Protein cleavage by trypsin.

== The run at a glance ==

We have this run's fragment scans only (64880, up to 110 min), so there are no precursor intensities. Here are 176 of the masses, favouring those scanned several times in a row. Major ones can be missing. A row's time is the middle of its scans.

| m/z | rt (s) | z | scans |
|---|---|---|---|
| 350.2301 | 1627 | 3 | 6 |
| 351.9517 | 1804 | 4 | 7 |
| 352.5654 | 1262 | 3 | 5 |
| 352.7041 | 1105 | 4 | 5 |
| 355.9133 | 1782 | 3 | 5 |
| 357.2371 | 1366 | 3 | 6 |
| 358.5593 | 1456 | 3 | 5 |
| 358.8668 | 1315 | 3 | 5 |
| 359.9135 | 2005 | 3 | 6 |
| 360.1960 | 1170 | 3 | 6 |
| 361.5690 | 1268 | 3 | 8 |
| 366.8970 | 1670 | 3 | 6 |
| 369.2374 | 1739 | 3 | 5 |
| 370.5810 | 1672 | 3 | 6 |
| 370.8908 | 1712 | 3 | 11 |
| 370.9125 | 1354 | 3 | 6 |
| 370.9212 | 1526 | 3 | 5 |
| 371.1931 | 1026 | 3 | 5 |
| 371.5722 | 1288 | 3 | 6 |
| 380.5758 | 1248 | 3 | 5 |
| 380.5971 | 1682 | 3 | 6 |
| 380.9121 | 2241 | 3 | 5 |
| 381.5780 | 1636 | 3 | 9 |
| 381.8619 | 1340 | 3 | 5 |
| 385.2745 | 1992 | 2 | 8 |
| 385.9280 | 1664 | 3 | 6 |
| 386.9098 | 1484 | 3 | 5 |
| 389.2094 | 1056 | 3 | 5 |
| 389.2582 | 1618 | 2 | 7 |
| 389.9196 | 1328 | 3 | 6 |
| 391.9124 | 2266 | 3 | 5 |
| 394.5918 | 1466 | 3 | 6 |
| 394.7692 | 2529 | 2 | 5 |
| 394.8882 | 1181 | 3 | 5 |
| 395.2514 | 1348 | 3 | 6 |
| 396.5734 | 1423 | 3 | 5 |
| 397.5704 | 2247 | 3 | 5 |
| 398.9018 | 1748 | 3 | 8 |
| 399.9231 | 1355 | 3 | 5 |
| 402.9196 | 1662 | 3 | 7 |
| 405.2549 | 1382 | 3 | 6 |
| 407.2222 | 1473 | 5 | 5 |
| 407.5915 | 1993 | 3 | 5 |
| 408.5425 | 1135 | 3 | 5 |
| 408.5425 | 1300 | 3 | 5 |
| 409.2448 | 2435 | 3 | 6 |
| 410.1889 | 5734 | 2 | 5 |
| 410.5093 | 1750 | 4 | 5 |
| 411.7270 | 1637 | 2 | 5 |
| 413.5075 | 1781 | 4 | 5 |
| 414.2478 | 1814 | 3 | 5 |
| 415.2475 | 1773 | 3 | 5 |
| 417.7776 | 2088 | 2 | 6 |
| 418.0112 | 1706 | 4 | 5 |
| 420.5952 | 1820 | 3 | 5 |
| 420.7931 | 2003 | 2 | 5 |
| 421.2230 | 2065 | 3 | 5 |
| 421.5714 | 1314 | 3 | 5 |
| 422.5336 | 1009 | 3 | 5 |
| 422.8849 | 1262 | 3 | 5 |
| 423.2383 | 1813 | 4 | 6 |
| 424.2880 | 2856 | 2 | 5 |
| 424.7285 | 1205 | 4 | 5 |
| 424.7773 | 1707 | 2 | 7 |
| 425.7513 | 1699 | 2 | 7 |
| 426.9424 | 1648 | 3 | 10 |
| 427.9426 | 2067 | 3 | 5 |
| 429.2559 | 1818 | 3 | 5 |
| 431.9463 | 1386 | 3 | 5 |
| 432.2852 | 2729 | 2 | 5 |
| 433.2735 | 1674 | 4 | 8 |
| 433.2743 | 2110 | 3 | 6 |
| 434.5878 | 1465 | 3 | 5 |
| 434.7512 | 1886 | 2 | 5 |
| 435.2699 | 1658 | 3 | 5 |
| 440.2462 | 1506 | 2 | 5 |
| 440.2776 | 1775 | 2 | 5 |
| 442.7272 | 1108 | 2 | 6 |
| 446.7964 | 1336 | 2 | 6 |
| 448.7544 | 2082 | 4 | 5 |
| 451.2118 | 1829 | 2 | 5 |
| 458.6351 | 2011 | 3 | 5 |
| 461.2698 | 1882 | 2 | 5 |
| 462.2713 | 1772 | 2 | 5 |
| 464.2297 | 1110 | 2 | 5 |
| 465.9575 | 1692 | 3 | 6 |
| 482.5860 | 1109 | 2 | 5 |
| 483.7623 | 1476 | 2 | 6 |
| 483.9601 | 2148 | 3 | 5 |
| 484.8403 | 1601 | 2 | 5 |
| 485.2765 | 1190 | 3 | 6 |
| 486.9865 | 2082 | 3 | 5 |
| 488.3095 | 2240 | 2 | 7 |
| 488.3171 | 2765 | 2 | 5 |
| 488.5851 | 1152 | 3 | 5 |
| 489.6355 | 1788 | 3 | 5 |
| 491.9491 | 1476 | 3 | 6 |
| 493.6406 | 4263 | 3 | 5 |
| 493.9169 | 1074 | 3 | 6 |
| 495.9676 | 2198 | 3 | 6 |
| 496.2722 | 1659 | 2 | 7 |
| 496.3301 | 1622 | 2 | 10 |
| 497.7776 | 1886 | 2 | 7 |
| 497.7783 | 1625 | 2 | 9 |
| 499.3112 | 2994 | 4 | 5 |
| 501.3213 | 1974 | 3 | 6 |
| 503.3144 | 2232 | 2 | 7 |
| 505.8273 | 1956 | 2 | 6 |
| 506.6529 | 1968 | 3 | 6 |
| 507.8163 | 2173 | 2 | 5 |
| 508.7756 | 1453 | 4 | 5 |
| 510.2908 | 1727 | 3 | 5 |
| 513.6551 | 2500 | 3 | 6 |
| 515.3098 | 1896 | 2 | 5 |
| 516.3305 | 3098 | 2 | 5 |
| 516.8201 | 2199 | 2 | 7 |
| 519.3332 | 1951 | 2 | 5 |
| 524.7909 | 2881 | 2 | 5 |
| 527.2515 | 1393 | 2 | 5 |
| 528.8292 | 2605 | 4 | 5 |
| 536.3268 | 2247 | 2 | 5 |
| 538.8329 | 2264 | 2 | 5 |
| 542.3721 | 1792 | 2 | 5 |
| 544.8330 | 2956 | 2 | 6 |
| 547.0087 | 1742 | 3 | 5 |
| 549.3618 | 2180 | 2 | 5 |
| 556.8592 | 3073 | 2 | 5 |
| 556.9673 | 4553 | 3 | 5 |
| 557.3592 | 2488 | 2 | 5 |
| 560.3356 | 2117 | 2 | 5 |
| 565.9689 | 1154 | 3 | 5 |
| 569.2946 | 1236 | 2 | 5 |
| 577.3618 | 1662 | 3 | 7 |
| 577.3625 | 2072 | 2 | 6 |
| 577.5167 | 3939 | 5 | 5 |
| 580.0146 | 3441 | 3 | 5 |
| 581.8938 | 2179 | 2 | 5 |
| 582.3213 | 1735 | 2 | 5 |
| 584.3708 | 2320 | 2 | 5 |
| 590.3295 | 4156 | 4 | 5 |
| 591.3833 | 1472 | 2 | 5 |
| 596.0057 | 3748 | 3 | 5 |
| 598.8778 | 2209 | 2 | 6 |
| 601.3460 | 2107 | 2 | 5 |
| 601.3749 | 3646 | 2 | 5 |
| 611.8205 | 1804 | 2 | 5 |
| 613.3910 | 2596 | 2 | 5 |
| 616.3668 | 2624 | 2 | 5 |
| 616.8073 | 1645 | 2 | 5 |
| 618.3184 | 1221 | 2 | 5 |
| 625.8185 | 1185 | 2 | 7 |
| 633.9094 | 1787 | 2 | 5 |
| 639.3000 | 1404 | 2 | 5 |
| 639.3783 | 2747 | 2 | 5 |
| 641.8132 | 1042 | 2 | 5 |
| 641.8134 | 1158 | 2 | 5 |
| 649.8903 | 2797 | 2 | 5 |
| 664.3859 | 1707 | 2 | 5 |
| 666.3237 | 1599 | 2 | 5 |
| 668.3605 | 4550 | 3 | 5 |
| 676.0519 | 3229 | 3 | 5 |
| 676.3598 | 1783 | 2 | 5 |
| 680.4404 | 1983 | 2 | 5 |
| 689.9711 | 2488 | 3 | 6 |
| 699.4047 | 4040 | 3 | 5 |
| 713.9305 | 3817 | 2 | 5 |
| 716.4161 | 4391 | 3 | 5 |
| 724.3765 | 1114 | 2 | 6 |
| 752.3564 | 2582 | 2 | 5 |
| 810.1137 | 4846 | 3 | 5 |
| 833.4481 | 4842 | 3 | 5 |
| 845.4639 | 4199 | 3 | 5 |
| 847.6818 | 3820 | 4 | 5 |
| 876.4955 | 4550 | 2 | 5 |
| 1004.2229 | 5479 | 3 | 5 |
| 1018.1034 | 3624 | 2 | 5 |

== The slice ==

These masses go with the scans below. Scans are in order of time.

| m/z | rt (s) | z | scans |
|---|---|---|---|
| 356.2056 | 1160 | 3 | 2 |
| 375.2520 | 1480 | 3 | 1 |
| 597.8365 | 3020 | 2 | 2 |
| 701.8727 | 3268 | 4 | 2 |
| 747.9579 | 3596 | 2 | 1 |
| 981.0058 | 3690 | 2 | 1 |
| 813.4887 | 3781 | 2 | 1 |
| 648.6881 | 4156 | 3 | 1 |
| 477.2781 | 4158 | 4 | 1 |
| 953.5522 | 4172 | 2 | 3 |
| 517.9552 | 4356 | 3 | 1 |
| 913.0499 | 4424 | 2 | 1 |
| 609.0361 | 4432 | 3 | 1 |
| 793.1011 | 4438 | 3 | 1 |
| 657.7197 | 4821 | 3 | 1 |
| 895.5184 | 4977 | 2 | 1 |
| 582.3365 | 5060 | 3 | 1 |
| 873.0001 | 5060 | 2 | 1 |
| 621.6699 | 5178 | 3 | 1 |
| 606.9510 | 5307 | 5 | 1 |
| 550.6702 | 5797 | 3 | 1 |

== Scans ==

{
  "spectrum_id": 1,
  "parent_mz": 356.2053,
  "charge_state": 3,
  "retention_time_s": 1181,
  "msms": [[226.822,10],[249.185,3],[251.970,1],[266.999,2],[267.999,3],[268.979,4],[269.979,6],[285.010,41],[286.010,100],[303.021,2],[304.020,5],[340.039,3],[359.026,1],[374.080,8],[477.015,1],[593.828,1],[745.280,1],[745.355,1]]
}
Candidate sequences: not identified

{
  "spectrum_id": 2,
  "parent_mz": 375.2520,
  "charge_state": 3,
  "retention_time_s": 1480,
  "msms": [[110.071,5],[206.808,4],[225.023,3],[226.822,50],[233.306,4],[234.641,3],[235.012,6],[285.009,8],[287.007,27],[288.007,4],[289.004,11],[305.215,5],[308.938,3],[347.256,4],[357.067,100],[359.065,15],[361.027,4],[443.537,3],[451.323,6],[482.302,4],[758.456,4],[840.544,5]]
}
Candidate sequences: unassigned

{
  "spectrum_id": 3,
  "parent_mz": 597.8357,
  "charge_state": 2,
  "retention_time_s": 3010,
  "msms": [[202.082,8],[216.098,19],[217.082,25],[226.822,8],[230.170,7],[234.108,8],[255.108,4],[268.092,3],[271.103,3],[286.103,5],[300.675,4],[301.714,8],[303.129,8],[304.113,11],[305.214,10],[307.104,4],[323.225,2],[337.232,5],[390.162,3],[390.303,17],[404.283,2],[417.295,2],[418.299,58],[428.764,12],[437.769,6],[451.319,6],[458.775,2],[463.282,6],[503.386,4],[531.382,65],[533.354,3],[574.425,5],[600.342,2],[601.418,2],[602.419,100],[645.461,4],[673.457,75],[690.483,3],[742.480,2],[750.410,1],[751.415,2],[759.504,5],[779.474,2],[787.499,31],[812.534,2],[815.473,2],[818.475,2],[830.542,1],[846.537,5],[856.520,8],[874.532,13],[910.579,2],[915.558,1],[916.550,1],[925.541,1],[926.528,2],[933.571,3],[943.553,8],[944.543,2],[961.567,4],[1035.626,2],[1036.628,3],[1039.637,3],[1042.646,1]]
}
Candidate sequences:
- [TMTpro]-IIAANSSNT: 0.99
Peak labels:
ion	m/z
y2	234.108
b1	418.299
b2	531.382
b3	602.419
b4	673.457
b5	787.499
b6	874.532
b7	961.567
y2-H2O	216.098
y2-NH3	217.082
y3-H2O	303.129
y3-NH3	304.113
y4-H2O	390.162
b6-H2O	856.520
b7-H2O	943.553
b7-NH3	944.543
a1	390.303
a2	503.386
a3	574.425
a4	645.461
a5	759.504
a6	846.537
a7	933.571
int. NS	202.082
cleaved tag	305.214

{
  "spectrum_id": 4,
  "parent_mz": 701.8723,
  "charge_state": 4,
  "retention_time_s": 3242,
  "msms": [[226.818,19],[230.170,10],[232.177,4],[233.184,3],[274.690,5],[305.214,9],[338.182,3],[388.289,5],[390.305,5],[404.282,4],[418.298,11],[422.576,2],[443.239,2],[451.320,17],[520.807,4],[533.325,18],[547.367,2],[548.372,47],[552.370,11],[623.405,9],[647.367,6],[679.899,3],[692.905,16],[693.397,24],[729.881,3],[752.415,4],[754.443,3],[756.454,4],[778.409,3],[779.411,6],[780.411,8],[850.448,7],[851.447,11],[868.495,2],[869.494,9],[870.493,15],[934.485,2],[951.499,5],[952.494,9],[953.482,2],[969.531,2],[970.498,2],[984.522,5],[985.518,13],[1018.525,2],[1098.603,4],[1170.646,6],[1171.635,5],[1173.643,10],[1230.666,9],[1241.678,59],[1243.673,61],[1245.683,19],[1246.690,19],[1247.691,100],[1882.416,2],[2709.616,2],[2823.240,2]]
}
Candidate sequences: no confident match

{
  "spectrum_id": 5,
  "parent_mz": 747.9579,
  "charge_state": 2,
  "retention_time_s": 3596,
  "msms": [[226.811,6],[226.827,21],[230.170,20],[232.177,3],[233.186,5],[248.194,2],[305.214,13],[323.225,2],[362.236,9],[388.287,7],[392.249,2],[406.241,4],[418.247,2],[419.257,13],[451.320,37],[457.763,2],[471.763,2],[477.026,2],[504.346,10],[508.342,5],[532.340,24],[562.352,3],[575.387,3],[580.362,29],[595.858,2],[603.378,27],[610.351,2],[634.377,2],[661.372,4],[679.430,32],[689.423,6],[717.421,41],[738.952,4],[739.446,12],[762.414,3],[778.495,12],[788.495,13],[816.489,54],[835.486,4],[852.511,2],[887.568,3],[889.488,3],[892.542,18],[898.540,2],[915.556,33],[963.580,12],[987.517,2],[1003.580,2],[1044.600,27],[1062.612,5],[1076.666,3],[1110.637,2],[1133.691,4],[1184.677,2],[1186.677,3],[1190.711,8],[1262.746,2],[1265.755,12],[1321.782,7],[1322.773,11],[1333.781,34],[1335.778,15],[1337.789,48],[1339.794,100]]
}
Candidate sequences:
- [TMTpro]-GGLANVVEK[TMTpro]: 0.99
Peak labels:
ion	m/z
y1	451.320
y2	580.362
y3	679.430
y4	778.495
y5	892.542
y6	963.580
y7	1076.666
y8	1133.691
b1	362.236
b2	419.257
b3	532.340
b4	603.378
b5	717.421
b6	816.489
b7	915.556
b8	1044.600
y2-H2O	562.352
a3	504.346
a4	575.387
a5	689.423
a6	788.495
a7	887.568
parent-H2O++	738.952
parent-NH3++	739.446
cleaved tag	305.214

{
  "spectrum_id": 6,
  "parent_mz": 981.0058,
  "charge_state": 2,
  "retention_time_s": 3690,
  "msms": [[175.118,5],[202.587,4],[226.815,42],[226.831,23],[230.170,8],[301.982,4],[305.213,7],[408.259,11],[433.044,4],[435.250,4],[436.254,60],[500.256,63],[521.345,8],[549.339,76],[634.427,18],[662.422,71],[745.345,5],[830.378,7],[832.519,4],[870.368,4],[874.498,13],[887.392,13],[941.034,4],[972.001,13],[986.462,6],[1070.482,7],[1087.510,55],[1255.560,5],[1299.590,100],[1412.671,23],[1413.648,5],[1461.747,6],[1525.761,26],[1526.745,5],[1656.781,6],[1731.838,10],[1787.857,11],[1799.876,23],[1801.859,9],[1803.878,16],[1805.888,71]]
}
Candidate sequences:
- [TMTpro]-MLLPDTVGTGGDSHTR: 0.99
Peak labels:
ion	m/z
y1	175.118
y4	500.256
y8	830.378
y9	887.392
y10	986.462
y11	1087.510
y13	1299.590
y14	1412.671
y15	1525.761
b1	436.254
b2	549.339
b3	662.422
b5	874.498
b12	1461.747
y9-NH3	870.368
y11-NH3	1070.482
a1	408.259
a2	521.345
a3	634.427
parent-H2O++	972.001
cleaved tag	305.213

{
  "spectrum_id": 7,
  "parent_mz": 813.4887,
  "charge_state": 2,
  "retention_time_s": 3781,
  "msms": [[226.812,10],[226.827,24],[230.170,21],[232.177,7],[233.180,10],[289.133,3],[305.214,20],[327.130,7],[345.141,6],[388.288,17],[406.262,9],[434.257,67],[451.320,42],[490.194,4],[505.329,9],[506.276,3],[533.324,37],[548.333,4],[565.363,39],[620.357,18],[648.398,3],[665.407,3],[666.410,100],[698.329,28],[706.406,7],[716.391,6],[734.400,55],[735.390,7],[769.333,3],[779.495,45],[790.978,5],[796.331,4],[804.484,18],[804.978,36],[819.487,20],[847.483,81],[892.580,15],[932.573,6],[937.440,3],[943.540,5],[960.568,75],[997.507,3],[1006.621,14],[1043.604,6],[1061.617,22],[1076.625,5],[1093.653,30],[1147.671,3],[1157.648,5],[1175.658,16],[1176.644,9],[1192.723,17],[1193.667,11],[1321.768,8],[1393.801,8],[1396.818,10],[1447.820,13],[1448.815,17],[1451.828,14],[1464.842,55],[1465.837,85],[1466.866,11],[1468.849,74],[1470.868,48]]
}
Candidate sequences:
- [TMTpro]-EVSNLITNK[TMTpro]: 0.99
Peak labels:
ion	m/z
y1	451.320
y2	565.363
y3	666.410
y4	779.495
y5	892.580
y6	1006.621
y7	1093.653
y8	1192.723
b1	434.257
b2	533.324
b3	620.357
b4	734.400
b5	847.483
b6	960.568
b7	1061.617
b8	1175.658
y2-NH3	548.333
y3-H2O	648.398
y7-NH3	1076.625
b4-H2O	716.391
b6-NH3	943.540
b7-H2O	1043.604
b8-H2O	1157.648
a1	406.262
a2	505.329
a4	706.406
a5	819.487
a6	932.573
a8	1147.671
parent-H2O++	804.484
parent-NH3++	804.978
cleaved tag	305.214

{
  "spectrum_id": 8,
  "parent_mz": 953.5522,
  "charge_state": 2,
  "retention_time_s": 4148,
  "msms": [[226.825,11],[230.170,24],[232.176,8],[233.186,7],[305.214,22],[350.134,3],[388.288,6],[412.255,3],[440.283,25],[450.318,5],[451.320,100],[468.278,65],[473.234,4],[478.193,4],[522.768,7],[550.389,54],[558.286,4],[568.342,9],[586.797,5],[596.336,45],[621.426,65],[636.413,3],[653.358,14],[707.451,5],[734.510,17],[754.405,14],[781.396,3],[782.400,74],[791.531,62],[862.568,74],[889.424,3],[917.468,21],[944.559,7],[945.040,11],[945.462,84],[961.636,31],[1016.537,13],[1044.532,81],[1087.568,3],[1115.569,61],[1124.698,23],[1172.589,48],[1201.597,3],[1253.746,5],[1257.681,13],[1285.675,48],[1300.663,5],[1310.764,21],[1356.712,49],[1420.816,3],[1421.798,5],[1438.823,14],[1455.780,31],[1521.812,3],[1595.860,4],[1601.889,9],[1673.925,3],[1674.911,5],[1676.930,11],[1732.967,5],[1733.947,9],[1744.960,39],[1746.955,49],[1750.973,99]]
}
Candidate sequences:
- [TMTpro]-YQGEYVAGLAVK[TMTpro]: 0.99
Peak labels:
ion	m/z
y1	451.320
y2	550.389
y3	621.426
y4	734.510
y5	791.531
y6	862.568
y7	961.636
y8	1124.698
y9	1253.746
y10	1310.764
y11	1438.823
b1	468.278
b2	596.336
b3	653.358
b4	782.400
b5	945.462
b6	1044.532
b7	1115.569
b8	1172.589
b9	1285.675
b10	1356.712
b11	1455.780
y11-H2O	1420.816
y11-NH3	1421.798
a1	440.283
a2	568.342
a4	754.405
a5	917.468
a6	1016.537
a7	1087.568
a9	1257.681
parent-NH3++	945.040
int. GEY	350.134
int. QGEY	478.193
cleaved tag	305.214

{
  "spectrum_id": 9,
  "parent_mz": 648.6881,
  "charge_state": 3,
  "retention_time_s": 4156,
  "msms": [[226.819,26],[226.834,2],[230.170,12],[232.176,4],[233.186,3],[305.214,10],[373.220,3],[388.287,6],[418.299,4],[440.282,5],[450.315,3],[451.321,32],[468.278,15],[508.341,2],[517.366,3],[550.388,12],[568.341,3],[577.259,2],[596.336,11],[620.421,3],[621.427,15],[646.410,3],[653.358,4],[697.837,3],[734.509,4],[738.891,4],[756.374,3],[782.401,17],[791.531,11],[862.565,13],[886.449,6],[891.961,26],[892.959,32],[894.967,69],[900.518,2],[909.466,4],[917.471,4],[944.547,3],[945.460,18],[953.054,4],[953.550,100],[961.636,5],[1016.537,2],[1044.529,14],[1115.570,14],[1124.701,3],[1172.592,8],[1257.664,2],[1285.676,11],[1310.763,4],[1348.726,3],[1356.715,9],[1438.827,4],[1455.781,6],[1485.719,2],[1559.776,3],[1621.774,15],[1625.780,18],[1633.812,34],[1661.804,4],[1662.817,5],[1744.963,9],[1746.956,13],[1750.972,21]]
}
Against scan 8, this peptide measures about 37.95 Da heavier. Shared peaks include that scan's y1, y2, y3, y4, y5, y6, y7 and y8. Shifted by that mass: that scan's y10 to 1348.726.
Candidate sequences:
- [TMTpro]-YQGEYVAGLAVK[TMTpro] with a potassium ion in place of a proton (+37.956 Da) (unlocalised): 0.90
Peak labels:
ion	m/z
y1	451.321
y2	550.388
y3	621.427
y4	734.509
y5	791.531
y6	862.565
y7	961.636
y8	1124.701
y10	1348.726
y11++	738.891
b1	468.278
b2	596.336
b3	653.358
a1	440.282
a2	568.341
cleaved tag	305.214

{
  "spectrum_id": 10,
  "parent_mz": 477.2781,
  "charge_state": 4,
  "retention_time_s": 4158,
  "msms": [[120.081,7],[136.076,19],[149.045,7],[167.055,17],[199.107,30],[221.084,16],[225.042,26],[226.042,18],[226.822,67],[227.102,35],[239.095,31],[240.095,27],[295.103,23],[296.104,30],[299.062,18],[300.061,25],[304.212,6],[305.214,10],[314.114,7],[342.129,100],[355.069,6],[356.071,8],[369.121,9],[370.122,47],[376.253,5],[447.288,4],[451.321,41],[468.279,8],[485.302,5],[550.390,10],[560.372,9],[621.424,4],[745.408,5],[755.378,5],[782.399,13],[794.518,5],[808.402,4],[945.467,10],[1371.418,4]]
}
Same neutral mass as scan 8, in a different charge state and at about the same time. Recurring here: that scan's b1, b4, b5, y1, y2 and y3.
Candidate sequences:
- [TMTpro]-YQGEYVAGLAVK[TMTpro]: 0.90
Peak labels:
ion	m/z
y1	451.321
y2	550.390
y3	621.424
b1	468.279
b4	782.399
b5	945.467
immonium Y	136.076
cleaved tag	305.214

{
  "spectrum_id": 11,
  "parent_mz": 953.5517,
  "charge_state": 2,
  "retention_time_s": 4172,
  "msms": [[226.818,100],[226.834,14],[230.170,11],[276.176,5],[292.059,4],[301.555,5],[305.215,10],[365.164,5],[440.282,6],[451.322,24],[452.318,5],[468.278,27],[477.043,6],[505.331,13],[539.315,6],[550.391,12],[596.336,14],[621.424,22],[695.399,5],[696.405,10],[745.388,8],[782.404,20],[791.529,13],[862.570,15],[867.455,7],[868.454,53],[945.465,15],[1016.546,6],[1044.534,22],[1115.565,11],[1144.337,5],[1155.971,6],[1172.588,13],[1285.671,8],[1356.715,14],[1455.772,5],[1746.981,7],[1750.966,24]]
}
Same precursor as scan 8 and at about the same time. Shared peaks include that scan's b9, b10, b11, y1, y2, y3, y5 and y6.
Candidate sequences:
- [TMTpro]-YQGEYVAGLAVK[TMTpro]: 0.99
Peak labels:
ion	m/z
y1	451.322
y2	550.391
y3	621.424
y5	791.529
y6	862.570
b1	468.278
b2	596.336
b4	782.404
b5	945.465
b6	1044.534
b7	1115.565
b8	1172.588
b9	1285.671
b10	1356.715
b11	1455.772
a1	440.282
cleaved tag	305.215

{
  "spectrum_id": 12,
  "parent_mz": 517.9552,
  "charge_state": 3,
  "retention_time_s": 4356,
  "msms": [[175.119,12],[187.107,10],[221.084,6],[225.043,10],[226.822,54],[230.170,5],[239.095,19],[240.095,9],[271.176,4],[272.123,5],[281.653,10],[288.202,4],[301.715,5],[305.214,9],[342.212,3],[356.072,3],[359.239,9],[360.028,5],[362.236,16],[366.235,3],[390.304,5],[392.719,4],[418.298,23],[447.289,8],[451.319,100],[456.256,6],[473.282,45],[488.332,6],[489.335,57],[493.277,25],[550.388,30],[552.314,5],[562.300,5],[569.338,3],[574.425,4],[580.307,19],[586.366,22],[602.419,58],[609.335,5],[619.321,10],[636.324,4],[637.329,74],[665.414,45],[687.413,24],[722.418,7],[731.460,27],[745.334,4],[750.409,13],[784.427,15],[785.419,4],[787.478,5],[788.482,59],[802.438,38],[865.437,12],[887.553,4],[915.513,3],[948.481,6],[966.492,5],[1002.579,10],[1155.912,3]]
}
Candidate sequences:
- [TMTpro]-GMSGLDTLNALR: 0.99
Peak labels:
ion	m/z
y1	175.119
y2	288.202
y3	359.239
y4	473.282
y5	586.366
y6	687.413
y7	802.438
b1	362.236
b2	493.277
b3	580.307
b4	637.329
b5	750.409
b6	865.437
b7	966.492
y2-NH3	271.176
y3-NH3	342.212
y4-NH3	456.256
y5-NH3	569.338
y7-H2O	784.427
y7-NH3	785.419
y7-H2O++	392.719
b3-H2O	562.300
b4-H2O	619.321
b7-H2O	948.481
a3	552.314
a4	609.335
a5	722.418
cleaved tag	305.214
Apparently also in the isolation window: [TMTpro]-LALEGVDVK[TMTpro], charge 3, m/z 517.99; its peaks: y1 451.319, b2 489.335, y2 550.388, b3 602.419, y3 665.414, b4 731.460, b5 788.482, b6 887.553, b7 1002.579

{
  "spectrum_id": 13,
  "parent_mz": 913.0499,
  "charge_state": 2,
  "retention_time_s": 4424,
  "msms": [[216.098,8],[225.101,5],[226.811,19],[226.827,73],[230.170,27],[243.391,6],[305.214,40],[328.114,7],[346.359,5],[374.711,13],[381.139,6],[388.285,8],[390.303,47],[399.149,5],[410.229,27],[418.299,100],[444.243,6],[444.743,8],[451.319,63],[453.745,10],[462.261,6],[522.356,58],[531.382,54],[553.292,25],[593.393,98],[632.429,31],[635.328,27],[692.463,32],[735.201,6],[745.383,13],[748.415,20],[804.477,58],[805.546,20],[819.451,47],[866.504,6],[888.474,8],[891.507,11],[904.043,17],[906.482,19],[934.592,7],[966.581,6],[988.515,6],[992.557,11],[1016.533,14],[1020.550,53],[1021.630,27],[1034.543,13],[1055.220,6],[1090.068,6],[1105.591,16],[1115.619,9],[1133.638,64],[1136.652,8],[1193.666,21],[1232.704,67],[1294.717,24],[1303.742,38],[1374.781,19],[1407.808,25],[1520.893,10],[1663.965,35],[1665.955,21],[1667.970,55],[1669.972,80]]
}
Candidate sequences:
- [TMTpro]-ILTGDSELVAAK[TMTpro]: 0.99
Peak labels:
ion	m/z
y1	451.319
y2	522.356
y3	593.393
y4	692.463
y5	805.546
y6	934.592
y7	1021.630
y8	1136.652
y9	1193.666
y10	1294.717
y11	1407.808
b1	418.299
b2	531.382
b3	632.429
b5	804.477
b6	891.507
b7	1020.550
b8	1133.638
b9	1232.704
b10	1303.742
b11	1374.781
b8-H2O	1115.619
a1	390.303
a7	992.557
parent-H2O++	904.043
cleaved tag	305.214

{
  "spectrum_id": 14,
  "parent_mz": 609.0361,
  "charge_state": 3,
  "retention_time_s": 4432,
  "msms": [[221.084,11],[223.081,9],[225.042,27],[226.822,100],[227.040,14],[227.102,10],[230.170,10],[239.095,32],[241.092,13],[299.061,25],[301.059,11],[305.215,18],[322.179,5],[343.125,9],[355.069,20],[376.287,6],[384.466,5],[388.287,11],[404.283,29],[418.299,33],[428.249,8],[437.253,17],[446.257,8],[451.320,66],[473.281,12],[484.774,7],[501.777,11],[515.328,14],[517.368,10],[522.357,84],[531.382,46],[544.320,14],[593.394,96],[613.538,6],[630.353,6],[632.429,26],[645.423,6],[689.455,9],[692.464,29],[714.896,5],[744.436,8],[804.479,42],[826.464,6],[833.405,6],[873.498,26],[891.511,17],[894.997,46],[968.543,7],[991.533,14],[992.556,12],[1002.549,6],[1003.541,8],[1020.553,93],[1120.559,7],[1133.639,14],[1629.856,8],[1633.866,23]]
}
Same neutral mass as scan 13, at another charge and at about the same time. The peaks in common include scan 13's b5, b6, b7, b8, y1, y2, y3 and y4.
Candidate sequences:
- [TMTpro]-ILTGDSELVAAK[TMTpro]: 0.99
Peak labels:
ion	m/z
y1	451.320
y2	522.357
y3	593.394
y4	692.464
b1	418.299
b2	531.382
b3	632.429
b4	689.455
b5	804.479
b6	891.511
b7	1020.553
b8	1133.639
b6-H2O	873.498
b7-H2O	1002.549
a7	992.556
cleaved tag	305.215

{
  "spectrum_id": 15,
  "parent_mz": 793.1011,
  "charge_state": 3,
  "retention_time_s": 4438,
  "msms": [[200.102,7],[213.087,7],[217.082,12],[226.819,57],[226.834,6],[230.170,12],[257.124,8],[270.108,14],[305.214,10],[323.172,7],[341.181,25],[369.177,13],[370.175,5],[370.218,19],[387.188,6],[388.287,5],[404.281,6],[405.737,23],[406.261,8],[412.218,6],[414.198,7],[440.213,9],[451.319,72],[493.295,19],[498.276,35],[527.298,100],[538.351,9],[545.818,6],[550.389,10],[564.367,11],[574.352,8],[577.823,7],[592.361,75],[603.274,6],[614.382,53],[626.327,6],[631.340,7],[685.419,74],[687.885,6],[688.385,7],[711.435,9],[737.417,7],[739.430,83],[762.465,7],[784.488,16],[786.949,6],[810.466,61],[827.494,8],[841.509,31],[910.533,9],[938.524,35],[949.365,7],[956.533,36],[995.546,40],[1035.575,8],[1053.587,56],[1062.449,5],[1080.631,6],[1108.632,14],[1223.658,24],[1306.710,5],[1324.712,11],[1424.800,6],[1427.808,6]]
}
Candidate sequences:
- [TMTpro]-TSVFAQGLDTPN[Deamidated]GVAYK[TMTpro]: 0.99
Peak labels:
ion	m/z
y1	451.319
y2	614.382
y3	685.419
y4	784.488
y5	841.509
y6	956.533
y7	1053.587
y7++	527.298
y8++	577.823
b1	406.261
b2	493.295
b3	592.361
b4	739.430
b5	810.466
b6	938.524
b7	995.546
b8	1108.632
b9	1223.658
b10	1324.712
y9-H2O++	626.327
b3-H2O	574.352
a3	564.367
a4	711.435
a6	910.533
a8	1080.631
int. AQ	200.102
int. PN[Deamidated]	213.087
int. DT	217.082
int. AQG	257.124
int. PN[Deamidated]G	270.108
int. PN[Deamidated]GV	369.177
int. GLDT	387.188
int. QGLD	414.198
int. PN[Deamidated]GVA	440.213
int. PN[Deamidated]GVAY	603.274
cleaved tag	305.214

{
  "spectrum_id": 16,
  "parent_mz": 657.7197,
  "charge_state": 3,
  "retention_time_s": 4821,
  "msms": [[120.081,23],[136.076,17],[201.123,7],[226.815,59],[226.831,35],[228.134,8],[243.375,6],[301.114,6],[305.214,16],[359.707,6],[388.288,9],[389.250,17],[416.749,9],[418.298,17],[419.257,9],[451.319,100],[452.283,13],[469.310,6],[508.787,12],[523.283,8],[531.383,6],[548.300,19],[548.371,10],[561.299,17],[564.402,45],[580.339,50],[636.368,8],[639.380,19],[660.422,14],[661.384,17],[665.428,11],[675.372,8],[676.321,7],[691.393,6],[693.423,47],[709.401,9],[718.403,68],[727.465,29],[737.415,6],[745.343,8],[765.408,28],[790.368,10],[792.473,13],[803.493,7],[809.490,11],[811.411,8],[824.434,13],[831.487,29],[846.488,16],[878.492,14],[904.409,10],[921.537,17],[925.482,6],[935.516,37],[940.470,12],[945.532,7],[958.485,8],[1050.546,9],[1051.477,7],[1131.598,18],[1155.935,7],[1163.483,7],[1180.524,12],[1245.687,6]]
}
Candidate sequences:
- [TMTpro]-NELGINADLYLK[TMTpro]: 0.99
Peak labels:
ion	m/z
y1	451.319
y2	564.402
y3	727.465
b1	419.257
b2	548.300
b3	661.384
b4	718.403
b5	831.487
b6	945.532
b8	1131.598
a5	803.493
int. NAD	301.114
immonium Y	136.076
cleaved tag	305.214
Apparently also in the isolation window: [TMTpro]-FQLVEFNNDGDTLR, charge 3, m/z 658.01; its peaks: y3 389.250, y5 561.299, b2 580.339, y6 676.321, b3 693.423, y7 790.368, y8 904.409, b5 921.537, y9 1051.477, y10 1180.524

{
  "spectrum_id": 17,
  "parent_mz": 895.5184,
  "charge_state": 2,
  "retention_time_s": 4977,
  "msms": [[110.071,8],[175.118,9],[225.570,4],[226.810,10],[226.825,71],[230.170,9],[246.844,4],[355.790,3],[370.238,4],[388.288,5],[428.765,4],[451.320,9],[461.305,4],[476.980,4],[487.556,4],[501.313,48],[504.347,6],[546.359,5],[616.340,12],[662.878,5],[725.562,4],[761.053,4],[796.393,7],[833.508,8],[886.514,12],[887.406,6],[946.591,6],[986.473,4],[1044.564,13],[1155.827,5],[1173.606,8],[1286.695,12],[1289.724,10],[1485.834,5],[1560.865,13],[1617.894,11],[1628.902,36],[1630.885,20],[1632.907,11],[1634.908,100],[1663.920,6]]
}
Candidate sequences:
- AK[TMTpro]LESLVEDLVNR: 0.99
Peak labels:
ion	m/z
y1	175.118
y4	501.313
y5	616.340
y9	1044.564
y10	1173.606
y11	1286.695
b2	504.347
b5	833.508
b6	946.591
b9	1289.724
parent-H2O++	886.514

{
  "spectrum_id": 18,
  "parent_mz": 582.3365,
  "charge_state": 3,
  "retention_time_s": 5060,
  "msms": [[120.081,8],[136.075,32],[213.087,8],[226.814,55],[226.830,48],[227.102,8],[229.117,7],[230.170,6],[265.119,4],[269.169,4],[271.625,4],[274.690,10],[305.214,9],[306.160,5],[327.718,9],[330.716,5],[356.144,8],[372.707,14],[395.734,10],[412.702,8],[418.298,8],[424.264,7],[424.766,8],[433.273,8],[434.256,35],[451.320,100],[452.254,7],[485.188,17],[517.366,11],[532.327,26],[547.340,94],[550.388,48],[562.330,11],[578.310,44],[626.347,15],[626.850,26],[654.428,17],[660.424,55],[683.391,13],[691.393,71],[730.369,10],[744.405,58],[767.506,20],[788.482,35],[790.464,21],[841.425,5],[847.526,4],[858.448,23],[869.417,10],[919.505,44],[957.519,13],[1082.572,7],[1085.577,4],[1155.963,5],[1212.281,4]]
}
Candidate sequences:
- [TMTpro]-Q[Deamidated]LIQVNPDILMR: 0.99
Peak labels:
ion	m/z
y2	306.160
y4	532.327
y6	744.405
y6++	372.707
y7	858.448
y8	957.519
y9	1085.577
b1	434.256
b2	547.340
b3	660.424
b4	788.482
y7-NH3	841.425
cleaved tag	305.214

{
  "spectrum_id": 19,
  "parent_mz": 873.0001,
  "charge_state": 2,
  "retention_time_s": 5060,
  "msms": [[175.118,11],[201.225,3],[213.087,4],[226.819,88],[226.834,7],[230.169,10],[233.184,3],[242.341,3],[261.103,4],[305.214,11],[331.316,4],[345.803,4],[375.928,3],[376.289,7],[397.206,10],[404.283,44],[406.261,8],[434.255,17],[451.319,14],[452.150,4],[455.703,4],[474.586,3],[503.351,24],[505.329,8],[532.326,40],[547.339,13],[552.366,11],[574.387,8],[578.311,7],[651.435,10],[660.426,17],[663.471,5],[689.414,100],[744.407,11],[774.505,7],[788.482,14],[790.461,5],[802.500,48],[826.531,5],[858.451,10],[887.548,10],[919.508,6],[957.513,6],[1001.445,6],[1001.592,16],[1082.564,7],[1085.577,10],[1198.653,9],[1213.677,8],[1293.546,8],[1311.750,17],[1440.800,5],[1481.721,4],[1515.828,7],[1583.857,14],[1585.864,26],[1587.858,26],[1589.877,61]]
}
Same neutral mass as scan 18, at another charge and at about the same time. Shared peaks include scan 18's b2, b3, b4, y4, y6, y7, y8 and y9.
Candidate sequences:
- [TMTpro]-Q[Deamidated]LIQVNPDILMR: 0.99
Peak labels:
ion	m/z
y1	175.118
y4	532.326
y6	744.407
y7	858.451
y8	957.513
y9	1085.577
y10	1198.653
y11	1311.750
b1	434.255
b2	547.339
b3	660.426
b4	788.482
b5	887.548
b6	1001.592
b8	1213.677
a1	406.261
cleaved tag	305.214

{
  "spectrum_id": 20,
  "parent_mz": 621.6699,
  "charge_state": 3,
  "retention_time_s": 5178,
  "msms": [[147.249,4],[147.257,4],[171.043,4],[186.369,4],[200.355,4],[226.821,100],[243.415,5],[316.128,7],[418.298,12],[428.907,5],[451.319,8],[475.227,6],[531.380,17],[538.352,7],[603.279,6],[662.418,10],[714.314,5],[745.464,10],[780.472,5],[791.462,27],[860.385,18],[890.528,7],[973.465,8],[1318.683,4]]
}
Candidate sequences:
- [TMTpro]-IIMEVLEQQEGNR: 0.99
Peak labels:
ion	m/z
y4	475.227
y5	603.279
y7	860.385
y8	973.465
b1	418.298
b2	531.380
b3	662.418
b4	791.462
b5	890.528
y6-NH3	714.314

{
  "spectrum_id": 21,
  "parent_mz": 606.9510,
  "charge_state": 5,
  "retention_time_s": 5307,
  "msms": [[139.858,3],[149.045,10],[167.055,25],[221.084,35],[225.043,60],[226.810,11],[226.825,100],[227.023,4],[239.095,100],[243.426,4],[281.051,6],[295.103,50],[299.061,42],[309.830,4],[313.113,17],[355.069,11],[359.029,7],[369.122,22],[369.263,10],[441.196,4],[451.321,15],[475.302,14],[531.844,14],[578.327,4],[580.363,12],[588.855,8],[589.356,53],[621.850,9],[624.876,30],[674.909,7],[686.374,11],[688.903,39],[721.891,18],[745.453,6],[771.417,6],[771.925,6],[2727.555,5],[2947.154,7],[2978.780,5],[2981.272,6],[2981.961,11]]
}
Candidate sequences:
- [TMTpro]-K[TMTpro]PDLDAQLVAESIAQQLEK[TMTpro] and a sodium ion in place of a proton (+21.982 Da), position not fixed by the fragments: 0.90
Peak labels:
ion	m/z
y1	451.321
y8++	621.850
y9++	686.374
y10++	721.891
y11++	771.417
b1++	369.263
b3++	475.302
b4++	531.844
b5++	589.356
b6++	624.876
b7++	688.903
b8++	745.453
int. PDLD	441.196
y11++ iso1	771.925

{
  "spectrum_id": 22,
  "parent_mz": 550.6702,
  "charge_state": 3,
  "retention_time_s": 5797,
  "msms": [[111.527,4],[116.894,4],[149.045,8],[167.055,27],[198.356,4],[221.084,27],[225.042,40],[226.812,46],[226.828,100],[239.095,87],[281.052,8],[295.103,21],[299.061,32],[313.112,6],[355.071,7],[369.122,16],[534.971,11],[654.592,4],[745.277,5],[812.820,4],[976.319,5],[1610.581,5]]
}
Candidate sequences: not identified

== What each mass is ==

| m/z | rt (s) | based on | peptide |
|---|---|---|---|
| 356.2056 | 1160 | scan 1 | unassigned |
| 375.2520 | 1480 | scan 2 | unassigned |
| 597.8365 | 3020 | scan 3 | [TMTpro]-IIAANSSNT |
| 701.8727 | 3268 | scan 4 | unassigned |
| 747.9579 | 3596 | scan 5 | [TMTpro]-GGLANVVEK[TMTpro] |
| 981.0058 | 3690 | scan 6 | [TMTpro]-MLLPDTVGTGGDSHTR |
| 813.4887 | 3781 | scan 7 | [TMTpro]-EVSNLITNK[TMTpro] |
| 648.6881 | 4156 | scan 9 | [TMTpro]-YQGEYVAGLAVK[TMTpro] plus a potassium ion in place of a proton (+37.956 Da), site not determined |
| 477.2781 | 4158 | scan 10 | [TMTpro]-YQGEYVAGLAVK[TMTpro] |
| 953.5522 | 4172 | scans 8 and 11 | [TMTpro]-YQGEYVAGLAVK[TMTpro] |
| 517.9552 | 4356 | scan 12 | [TMTpro]-GMSGLDTLNALR |
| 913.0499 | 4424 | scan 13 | [TMTpro]-ILTGDSELVAAK[TMTpro] |
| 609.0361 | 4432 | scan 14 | [TMTpro]-ILTGDSELVAAK[TMTpro] |
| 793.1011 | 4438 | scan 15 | [TMTpro]-TSVFAQGLDTPN[Deamidated]GVAYK[TMTpro] |
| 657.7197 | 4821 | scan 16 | [TMTpro]-NELGINADLYLK[TMTpro] |
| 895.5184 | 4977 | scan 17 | AK[TMTpro]LESLVEDLVNR |
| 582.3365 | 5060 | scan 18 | [TMTpro]-Q[Deamidated]LIQVNPDILMR |
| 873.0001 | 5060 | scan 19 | [TMTpro]-Q[Deamidated]LIQVNPDILMR |
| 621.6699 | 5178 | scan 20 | [TMTpro]-IIMEVLEQQEGNR |
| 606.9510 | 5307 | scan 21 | [TMTpro]-K[TMTpro]PDLDAQLVAESIAQQLEK[TMTpro] with a sodium ion in place of a proton (+21.982 Da); the site is not settled |
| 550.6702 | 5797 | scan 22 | unassigned |